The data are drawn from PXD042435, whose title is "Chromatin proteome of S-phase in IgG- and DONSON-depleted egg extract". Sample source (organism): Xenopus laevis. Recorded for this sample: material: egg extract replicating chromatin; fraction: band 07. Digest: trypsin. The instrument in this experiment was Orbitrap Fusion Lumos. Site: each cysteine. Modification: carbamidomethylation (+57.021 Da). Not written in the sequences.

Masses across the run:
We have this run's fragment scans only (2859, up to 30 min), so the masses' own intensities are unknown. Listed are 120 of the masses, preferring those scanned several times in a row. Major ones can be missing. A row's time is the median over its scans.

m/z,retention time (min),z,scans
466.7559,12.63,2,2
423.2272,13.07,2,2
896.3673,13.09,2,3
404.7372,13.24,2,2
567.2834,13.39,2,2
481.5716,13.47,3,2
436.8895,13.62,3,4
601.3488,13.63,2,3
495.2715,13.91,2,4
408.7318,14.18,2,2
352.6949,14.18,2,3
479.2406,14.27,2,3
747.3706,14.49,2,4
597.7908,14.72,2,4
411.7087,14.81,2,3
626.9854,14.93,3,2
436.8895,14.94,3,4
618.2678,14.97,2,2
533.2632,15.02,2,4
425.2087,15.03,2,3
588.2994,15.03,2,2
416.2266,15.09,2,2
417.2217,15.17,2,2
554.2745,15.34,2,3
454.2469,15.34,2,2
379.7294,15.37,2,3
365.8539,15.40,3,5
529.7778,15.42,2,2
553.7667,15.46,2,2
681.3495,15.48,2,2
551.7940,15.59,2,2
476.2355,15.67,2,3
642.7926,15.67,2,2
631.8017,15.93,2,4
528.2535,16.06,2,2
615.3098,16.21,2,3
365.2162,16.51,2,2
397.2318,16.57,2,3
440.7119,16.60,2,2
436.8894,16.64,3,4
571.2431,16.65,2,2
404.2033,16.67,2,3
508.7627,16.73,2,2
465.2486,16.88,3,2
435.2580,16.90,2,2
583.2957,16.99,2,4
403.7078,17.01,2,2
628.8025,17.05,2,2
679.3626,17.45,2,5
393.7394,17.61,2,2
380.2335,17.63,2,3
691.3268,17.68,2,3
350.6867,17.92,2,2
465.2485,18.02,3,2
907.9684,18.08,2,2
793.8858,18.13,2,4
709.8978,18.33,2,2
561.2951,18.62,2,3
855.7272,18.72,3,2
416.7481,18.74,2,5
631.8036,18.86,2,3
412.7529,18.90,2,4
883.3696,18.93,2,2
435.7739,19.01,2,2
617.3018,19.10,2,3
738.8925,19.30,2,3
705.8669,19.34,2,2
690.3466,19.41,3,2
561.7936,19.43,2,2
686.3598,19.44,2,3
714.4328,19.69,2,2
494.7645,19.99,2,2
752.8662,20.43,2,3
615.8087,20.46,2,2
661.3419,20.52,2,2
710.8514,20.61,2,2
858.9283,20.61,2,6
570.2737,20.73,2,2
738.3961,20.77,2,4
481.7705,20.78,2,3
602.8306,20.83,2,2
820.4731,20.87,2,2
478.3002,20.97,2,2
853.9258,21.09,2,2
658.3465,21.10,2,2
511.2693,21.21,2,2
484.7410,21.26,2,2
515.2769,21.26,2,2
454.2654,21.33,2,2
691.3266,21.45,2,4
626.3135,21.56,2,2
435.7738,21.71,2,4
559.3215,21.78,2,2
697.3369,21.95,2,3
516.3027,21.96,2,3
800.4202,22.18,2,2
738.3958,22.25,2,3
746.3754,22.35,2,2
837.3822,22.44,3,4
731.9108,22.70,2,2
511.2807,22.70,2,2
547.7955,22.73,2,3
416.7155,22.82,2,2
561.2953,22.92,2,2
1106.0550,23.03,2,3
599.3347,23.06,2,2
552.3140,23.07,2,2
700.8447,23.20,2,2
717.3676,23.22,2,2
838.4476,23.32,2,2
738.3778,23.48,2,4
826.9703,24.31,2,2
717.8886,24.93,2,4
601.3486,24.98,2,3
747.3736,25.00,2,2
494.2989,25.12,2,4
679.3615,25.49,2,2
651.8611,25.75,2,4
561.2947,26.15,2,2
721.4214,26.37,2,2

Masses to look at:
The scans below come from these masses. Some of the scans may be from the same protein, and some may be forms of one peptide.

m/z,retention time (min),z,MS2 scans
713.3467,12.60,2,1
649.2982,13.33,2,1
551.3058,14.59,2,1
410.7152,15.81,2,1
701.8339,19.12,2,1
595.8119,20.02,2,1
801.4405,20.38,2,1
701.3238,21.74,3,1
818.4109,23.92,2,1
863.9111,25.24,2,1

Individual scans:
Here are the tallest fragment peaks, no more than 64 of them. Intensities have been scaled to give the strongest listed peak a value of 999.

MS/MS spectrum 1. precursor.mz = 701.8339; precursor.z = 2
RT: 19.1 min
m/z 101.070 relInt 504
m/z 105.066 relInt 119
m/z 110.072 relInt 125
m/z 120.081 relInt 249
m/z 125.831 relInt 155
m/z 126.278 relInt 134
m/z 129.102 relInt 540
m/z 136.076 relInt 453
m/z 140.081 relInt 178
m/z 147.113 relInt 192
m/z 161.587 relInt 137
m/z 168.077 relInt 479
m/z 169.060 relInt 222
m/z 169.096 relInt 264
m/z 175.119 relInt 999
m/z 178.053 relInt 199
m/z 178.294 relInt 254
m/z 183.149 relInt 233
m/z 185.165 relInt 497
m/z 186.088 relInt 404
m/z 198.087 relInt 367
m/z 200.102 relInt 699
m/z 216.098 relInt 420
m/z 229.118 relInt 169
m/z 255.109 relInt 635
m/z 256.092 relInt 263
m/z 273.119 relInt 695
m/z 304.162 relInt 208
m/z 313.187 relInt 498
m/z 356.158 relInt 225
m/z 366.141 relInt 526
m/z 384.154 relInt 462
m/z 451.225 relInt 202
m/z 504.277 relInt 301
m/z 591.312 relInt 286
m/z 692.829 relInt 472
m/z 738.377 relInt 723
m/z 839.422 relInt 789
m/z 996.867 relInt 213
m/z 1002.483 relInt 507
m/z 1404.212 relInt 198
Top candidate: QGSQYTFSSIER
Confidence: high, 99%
Protein: FACT complex subunit SSRP1 (ssrp1, Q9W602)
Peak labels: 101.070 (a1); 120.081 (imm(F)); 136.076 (imm(Y)); 168.077 (b2-H2O); 169.060 (b2-NH3); 175.119 (y1); 186.088 (b2); 198.087 (int SQ-H2O); 216.098 (int SQ); 255.109 (b3-H2O); 256.092 (b3-NH3); 273.119 (b3); 304.162 (y2); 384.154 (b4-NH3); 504.277 (y4); 591.312 (y5); 692.829 (precursor-H2O 2+); 738.377 (y6); 839.422 (y7); 1002.483 (y8)

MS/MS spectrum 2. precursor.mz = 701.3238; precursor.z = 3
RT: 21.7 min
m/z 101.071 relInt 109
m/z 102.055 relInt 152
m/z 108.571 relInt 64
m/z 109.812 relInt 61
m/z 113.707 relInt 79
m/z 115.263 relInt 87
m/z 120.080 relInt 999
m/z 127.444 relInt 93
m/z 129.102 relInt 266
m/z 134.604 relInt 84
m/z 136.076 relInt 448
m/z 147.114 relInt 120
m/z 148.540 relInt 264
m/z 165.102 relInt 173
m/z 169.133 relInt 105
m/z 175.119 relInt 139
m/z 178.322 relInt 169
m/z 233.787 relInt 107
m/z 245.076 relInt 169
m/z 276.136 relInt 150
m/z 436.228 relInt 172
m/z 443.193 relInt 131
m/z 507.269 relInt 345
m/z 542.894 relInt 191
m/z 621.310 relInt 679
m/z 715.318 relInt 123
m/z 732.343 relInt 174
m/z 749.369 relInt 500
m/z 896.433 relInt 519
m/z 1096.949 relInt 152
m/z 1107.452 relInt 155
Top candidate: EKNEQAYDEVFQNANFR
Confidence: fairly high, 90%
Protein: Replication protein A 70 kDa DNA-binding subunit (rpa1, Q01588)
Peak labels: 101.071 (imm(Q)); 102.055 (a1); 120.080 (imm(F)); 136.076 (imm(Y)); 175.119 (y1); 245.076 (int DE); 276.136 (int FQ); 436.228 (y3); 507.269 (y4); 621.310 (y5); 732.343 (y6-NH3); 749.369 (y6); 896.433 (y7); 1107.452 (b9)

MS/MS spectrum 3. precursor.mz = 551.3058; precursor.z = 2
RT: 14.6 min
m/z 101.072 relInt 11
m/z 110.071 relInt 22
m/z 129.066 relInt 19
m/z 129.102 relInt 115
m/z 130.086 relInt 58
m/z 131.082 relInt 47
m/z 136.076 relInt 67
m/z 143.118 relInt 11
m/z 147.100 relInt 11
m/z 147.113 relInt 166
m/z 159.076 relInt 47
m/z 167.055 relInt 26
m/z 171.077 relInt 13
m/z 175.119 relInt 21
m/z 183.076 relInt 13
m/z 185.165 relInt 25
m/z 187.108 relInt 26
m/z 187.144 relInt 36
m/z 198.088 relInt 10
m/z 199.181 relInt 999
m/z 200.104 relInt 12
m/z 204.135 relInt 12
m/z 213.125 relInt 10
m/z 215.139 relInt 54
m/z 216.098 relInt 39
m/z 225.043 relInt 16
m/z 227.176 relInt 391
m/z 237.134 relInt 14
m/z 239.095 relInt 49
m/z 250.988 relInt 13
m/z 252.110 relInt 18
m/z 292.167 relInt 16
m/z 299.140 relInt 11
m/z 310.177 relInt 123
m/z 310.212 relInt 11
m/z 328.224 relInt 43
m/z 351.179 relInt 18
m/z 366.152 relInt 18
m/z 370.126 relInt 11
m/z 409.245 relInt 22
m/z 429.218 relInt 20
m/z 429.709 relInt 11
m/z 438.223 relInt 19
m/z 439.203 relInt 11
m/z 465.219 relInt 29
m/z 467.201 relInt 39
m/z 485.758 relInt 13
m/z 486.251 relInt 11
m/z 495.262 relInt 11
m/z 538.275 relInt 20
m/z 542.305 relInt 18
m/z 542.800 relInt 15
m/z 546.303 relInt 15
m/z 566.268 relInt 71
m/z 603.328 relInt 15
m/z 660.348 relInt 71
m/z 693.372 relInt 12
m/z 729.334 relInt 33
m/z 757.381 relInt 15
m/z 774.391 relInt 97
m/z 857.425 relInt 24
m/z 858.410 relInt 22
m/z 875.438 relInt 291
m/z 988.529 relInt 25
Top candidate: LLTNGGHVYK
Confidence: high, 99%
Protein: FACT complex subunit SSRP1 (ssrp1, Q9W602)
Peak labels: 110.071 (imm(H)); 129.102 (y1-H2O); 130.086 (y1-NH3); 136.076 (imm(Y)); 147.113 (y1); 187.144 (int LT-CO); 198.088 (int TN-H2O); 199.181 (a2); 215.139 (int LT); 216.098 (int TN); 227.176 (b2); 237.134 (int HV); 252.110 (int GGH); 292.167 (y2-H2O); 310.177 (y2); 310.212 (b3-H2O); 328.224 (b3); 351.179 (int GGHV); 366.152 (int NGGH); 409.245 (y3); 429.218 (y8-H2O 2+); 429.709 (y8-NH3 2+); 438.223 (y8 2+); 485.758 (y9-H2O 2+); 486.251 (y9-NH3 2+); 542.305 (precursor-H2O 2+); 542.800 (precursor-NH3 2+); 546.303 (y4); 603.328 (y5); 660.348 (y6); 693.372 (b7); 774.391 (y7); 857.425 (y8-H2O); 858.410 (y8-NH3); 875.438 (y8); 988.529 (y9)

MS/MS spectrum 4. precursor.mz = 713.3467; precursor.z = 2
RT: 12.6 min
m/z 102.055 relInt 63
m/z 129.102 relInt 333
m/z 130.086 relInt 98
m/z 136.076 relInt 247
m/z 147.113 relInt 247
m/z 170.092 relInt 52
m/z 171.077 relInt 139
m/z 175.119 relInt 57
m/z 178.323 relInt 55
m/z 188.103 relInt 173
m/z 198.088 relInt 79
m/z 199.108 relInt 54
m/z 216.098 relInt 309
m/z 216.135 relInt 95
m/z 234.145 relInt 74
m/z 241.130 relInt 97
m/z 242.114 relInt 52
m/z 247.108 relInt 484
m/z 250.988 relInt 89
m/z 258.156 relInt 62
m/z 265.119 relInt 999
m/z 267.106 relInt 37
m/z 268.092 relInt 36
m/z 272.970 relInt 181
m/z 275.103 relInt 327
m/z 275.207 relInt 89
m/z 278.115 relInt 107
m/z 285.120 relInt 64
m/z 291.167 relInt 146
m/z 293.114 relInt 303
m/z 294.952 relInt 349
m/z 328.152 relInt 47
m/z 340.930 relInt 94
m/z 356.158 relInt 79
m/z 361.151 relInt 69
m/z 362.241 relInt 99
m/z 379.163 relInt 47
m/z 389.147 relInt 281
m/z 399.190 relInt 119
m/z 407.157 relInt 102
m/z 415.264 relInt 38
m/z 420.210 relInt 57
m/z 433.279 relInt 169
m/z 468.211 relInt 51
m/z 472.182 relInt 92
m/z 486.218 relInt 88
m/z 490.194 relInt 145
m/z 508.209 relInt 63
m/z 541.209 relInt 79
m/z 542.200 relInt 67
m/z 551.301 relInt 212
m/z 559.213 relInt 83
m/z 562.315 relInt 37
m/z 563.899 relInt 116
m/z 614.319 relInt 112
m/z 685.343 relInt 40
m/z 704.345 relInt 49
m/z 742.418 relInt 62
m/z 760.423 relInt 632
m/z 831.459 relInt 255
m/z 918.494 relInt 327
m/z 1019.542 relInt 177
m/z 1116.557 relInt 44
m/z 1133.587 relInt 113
Top candidate: EYNTSAPTEASKK
Confidence: high, 99%
Protein: FACT complex subunit SSRP1 (ssrp1, Q9W602)
Peak labels: 102.055 (a1); 129.102 (y1-H2O); 130.086 (y1-NH3); 136.076 (imm(Y)); 147.113 (y1); 188.103 (int NT-CO); 198.088 (int NT-H2O); 199.108 (int PT); 216.098 (int NT); 216.135 (int SK); 265.119 (a2); 275.103 (b2-H2O); 275.207 (y2); 278.115 (int YN); 293.114 (b2); 328.152 (int PTE); 362.241 (y3); 379.163 (a3); 389.147 (b3-H2O); 399.190 (int APTE); 407.157 (b3); 415.264 (y4-H2O); 433.279 (y4); 486.218 (int PTEAS); 490.194 (b4-H2O); 508.209 (b4); 614.319 (int PTEASK); 704.345 (precursor-H2O 2+); 742.418 (y7-H2O); 760.423 (y7); 831.459 (y8); 918.494 (y9); 1019.542 (y10); 1116.557 (y11-NH3); 1133.587 (y11)

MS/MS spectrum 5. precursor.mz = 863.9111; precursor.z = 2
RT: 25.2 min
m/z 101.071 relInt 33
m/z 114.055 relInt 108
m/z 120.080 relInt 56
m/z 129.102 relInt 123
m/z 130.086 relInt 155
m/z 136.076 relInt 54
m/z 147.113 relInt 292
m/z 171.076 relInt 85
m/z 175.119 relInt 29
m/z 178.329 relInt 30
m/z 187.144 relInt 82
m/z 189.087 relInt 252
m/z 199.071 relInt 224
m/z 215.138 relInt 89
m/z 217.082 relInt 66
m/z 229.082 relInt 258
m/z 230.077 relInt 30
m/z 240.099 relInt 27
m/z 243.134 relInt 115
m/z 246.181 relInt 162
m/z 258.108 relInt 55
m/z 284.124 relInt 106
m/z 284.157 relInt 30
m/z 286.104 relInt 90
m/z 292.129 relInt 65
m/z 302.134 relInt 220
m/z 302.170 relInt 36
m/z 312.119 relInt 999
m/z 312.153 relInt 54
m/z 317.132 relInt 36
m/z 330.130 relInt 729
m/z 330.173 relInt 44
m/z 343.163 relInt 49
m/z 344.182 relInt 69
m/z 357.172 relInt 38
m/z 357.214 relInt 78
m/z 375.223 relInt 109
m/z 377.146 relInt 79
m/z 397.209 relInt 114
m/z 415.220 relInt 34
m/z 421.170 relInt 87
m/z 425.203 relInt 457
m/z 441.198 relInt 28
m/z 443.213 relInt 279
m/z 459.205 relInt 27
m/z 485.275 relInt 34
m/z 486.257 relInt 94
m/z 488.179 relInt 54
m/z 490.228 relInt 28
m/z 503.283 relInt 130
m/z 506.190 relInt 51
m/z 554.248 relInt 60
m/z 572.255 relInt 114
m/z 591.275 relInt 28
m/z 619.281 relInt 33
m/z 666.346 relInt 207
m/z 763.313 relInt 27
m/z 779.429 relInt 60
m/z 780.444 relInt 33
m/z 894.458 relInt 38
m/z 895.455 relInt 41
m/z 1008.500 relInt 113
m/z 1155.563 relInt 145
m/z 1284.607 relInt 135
Top candidate: [Acetyl]-ADTLEFNDIYQEVK
Confidence: high, 99%
Protein: FACT complex subunit SSRP1 (ssrp1, Q9W602)
Peak labels: 101.071 (imm(Q)); 114.055 (b1); 120.080 (imm(F)); 129.102 (y1-H2O); 130.086 (y1-NH3); 136.076 (imm(Y)); 147.113 (y1); 187.144 (int TL-CO); 189.087 (int DT-CO); 199.071 (int DT-H2O); 215.138 (int TL); 217.082 (int DT); 229.082 (b2); 230.077 (int ND); 240.099 (int QE-H2O); 243.134 (int LE); 246.181 (y2); 258.108 (int QE); 292.129 (int YQ); 302.134 (a3); 312.119 (b3-H2O); 330.130 (b3); 343.163 (int NDI); 344.182 (int TLE); 357.214 (y3-H2O); 375.223 (y3); 377.146 (int FND); 415.220 (a4); 421.170 (int YQE); 425.203 (b4-H2O); 443.213 (b4); 459.205 (int DTLE); 485.275 (y4-H2O); 486.257 (y4-NH3); 490.228 (int FNDI); 503.283 (y4); 506.190 (int EFND); 554.248 (b5-H2O); 572.255 (b5); 666.346 (y5); 779.429 (y6); 894.458 (y7); 895.455 (y7 13C); 1008.500 (y8); 1155.563 (y9); 1284.607 (y10)

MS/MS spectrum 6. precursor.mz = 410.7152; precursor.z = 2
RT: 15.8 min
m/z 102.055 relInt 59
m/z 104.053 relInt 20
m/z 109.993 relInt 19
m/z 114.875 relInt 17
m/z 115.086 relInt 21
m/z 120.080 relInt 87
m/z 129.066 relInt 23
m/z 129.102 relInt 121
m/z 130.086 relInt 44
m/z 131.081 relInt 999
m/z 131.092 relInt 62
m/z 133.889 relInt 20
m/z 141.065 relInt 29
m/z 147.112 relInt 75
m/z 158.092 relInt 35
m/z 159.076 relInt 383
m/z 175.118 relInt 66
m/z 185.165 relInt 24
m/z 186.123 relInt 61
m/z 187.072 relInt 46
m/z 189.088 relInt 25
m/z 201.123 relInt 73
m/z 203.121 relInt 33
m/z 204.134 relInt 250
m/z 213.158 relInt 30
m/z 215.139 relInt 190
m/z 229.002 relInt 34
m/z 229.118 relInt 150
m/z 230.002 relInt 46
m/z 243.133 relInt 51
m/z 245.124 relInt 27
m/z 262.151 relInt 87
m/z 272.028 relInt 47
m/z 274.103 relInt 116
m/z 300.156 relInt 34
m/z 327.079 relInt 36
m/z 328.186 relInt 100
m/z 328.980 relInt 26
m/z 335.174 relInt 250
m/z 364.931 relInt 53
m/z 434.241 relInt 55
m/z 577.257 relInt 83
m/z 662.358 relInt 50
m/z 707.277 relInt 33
Top candidate: SADLVMGK
Confidence: high, 99%
Protein: Replication protein A 70 kDa DNA-binding subunit (rpa1, Q01588)
Peak labels: 104.053 (imm(M)); 129.102 (y1-H2O); 130.086 (y1-NH3); 131.081 (a2); 141.065 (b2-H2O); 147.112 (y1); 159.076 (b2); 185.165 (int LV-CO); 186.123 (y2-H2O); 187.072 (int AD); 201.123 (int DL-CO); 204.134 (y2); 213.158 (int LV); 229.118 (int DL); 274.103 (b3); 300.156 (int ADL); 328.186 (int DLV); 335.174 (y3); 434.241 (y4); 662.358 (y6)

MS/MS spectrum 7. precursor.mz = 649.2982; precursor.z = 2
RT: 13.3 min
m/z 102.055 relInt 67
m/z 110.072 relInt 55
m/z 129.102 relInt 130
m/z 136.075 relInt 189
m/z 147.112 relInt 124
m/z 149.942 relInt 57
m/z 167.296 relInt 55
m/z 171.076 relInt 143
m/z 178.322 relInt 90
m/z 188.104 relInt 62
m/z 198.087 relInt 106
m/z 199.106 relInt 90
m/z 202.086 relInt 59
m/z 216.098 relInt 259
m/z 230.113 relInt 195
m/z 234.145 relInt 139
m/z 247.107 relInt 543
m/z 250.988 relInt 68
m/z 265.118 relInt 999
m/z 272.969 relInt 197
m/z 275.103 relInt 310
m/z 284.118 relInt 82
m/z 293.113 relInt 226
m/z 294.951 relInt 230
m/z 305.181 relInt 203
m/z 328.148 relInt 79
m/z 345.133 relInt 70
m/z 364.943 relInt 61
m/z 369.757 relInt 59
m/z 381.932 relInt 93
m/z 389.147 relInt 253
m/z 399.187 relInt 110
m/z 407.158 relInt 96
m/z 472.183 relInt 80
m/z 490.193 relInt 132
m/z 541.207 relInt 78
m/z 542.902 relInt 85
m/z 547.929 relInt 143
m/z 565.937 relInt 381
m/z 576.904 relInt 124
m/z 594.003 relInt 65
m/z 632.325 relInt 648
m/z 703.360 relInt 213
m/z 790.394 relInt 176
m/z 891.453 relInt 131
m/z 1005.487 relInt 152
Against scan 4, the neutral mass is about 128.10 Da lighter. The peaks in common include scan 4's b2, b3 and y1. Moved by the same mass: that scan's y3 to 234.145 (y2 here), y4 to 305.181 (y3 here), y7 to 632.325 (y6 here), y8 to 703.360 (y7 here), y9 to 790.394 (y8 here).
Top candidate: EYNTSAPTEASK
Confidence: high, 99%
Protein: FACT complex subunit SSRP1 (ssrp1, Q9W602)
Peak labels: 102.055 (a1); 129.102 (y1-H2O); 136.075 (imm(Y)); 147.112 (y1); 188.104 (int NT-CO); 198.087 (int NT-H2O); 199.106 (int PT); 216.098 (int NT); 234.145 (y2); 265.118 (a2); 275.103 (b2-H2O); 293.113 (b2); 305.181 (y3); 328.148 (int PTE); 389.147 (b3-H2O); 399.187 (int APTE); 407.158 (b3); 490.193 (b4-H2O); 632.325 (y6); 703.360 (y7); 790.394 (y8); 891.453 (y9); 1005.487 (y10)

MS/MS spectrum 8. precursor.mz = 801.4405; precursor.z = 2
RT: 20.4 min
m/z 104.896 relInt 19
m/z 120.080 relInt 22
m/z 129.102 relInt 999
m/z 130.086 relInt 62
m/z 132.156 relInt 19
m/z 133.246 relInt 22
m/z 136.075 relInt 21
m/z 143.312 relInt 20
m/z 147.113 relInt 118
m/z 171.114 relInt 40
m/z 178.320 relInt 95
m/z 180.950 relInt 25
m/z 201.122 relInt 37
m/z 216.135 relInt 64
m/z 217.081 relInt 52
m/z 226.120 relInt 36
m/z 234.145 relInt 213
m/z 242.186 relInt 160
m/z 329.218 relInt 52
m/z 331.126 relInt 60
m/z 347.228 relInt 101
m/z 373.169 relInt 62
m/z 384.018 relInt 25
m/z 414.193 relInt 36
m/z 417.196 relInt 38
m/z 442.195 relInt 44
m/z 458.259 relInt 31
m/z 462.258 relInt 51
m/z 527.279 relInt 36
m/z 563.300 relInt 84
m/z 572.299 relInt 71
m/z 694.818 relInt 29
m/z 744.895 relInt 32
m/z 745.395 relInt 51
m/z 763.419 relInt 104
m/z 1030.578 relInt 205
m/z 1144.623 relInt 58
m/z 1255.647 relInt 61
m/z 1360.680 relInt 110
Top candidate: IKSENPGISITDLSK
Confidence: high, 99%
Protein: FACT complex subunit SSRP1 (ssrp1, Q9W602)
Peak labels: 129.102 (y1-H2O); 130.086 (y1-NH3); 147.113 (y1); 171.114 (int GI); 201.122 (int IS); 216.135 (y2-H2O); 217.081 (int SE); 234.145 (y2); 242.186 (b2); 329.218 (b3); 331.126 (int SEN); 347.228 (y3); 417.196 (int SITD); 458.259 (b4); 462.258 (y4); 563.300 (y5); 572.299 (b5); 744.895 (y14 2+); 745.395 (y14 2+ 13C); 763.419 (y7); 1030.578 (y10); 1144.623 (y11); 1255.647 (b12); 1360.680 (y13)

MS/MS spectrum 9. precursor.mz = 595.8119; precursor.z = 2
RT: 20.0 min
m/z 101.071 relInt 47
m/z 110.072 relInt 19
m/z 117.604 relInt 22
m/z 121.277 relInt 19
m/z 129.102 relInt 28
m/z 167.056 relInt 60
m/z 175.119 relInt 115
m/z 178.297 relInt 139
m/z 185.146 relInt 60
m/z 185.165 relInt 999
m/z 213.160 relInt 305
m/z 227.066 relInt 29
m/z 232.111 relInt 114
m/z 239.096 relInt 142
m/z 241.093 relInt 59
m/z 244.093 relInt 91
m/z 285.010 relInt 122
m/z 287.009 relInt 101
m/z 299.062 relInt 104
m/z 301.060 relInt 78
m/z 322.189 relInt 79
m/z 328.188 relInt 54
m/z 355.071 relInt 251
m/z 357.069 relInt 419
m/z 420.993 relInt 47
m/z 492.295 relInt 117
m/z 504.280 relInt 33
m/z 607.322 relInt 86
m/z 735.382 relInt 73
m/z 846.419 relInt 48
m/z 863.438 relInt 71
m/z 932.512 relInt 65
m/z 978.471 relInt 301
Top candidate: VIDQQN[Deamidated]GLFR
Confidence: high, 99%
Protein: Replication protein A 70 kDa DNA-binding subunit (rpa1, Q01588)
Peak labels: 101.071 (imm(Q)); 175.119 (y1); 185.165 (a2); 213.160 (b2); 244.093 (int DQ); 322.189 (y2); 328.188 (b3); 492.295 (y4); 607.322 (y5); 735.382 (y6); 846.419 (y7-NH3); 863.438 (y7); 978.471 (y8)

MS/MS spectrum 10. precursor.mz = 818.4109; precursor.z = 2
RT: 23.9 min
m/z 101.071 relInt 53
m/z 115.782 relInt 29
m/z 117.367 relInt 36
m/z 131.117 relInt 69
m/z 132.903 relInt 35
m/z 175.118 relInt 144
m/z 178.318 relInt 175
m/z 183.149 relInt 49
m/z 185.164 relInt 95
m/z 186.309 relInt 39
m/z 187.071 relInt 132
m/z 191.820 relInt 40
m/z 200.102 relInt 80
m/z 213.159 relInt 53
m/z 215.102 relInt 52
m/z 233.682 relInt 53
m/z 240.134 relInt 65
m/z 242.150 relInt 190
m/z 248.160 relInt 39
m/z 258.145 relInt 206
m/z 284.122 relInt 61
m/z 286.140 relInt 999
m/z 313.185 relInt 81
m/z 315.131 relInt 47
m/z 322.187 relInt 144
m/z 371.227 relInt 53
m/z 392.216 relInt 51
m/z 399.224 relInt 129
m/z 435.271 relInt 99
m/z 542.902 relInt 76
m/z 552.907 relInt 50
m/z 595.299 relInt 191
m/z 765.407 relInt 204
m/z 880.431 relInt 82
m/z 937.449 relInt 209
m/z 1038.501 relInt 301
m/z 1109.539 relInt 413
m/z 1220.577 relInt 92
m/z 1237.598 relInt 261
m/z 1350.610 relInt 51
Top candidate: ADVIQATGDAVCIFR
Confidence: high, 99%
Protein: FACT complex subunit SSRP1 (ssrp1, Q9W602)
Peak labels: 101.071 (imm(Q)); 175.118 (y1); 185.164 (int VI-CO); 187.071 (b2); 200.102 (int QA); 213.159 (int VI); 215.102 (int DV); 242.150 (int IQ); 258.145 (a3); 286.140 (b3); 313.185 (int IQA); 322.187 (y2); 371.227 (a4); 399.224 (b4); 435.271 (y3); 595.299 (y4); 765.407 (y6); 880.431 (y7); 937.449 (y8); 1038.501 (y9); 1109.539 (y10); 1220.577 (y11-NH3); 1237.598 (y11)

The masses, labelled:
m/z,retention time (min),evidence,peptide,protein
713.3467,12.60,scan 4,EYNTSAPTEASKK,ssrp1
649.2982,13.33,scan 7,EYNTSAPTEASK,ssrp1
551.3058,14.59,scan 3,LLTNGGHVYK,ssrp1
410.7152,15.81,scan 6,SADLVMGK,rpa1
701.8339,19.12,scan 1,QGSQYTFSSIER,ssrp1
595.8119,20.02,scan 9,VIDQQN[Deamidated]GLFR,rpa1
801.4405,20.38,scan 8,IKSENPGISITDLSK,ssrp1
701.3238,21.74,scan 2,EKNEQAYDEVFQNANFR,rpa1
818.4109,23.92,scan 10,ADVIQATGDAVCIFR,ssrp1
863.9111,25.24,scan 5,[Acetyl]-ADTLEFNDIYQEVK,ssrp1

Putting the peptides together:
- Scans 1, 3, 4, 5, 7, 8 and 10: 7 peptides of FACT complex subunit SSRP1 (ssrp1, Q9W602). These scans cover residues 2-15, 64-73, 189-203, 397-408, 559-573 and 607-619 of its 693 residues.
- Scans 2, 6 and 9: 3 peptides of Replication protein A 70 kDa DNA-binding subunit (rpa1, Q01588). These scans cover residues 104-111, 481-490 and 543-559 of its 609 residues.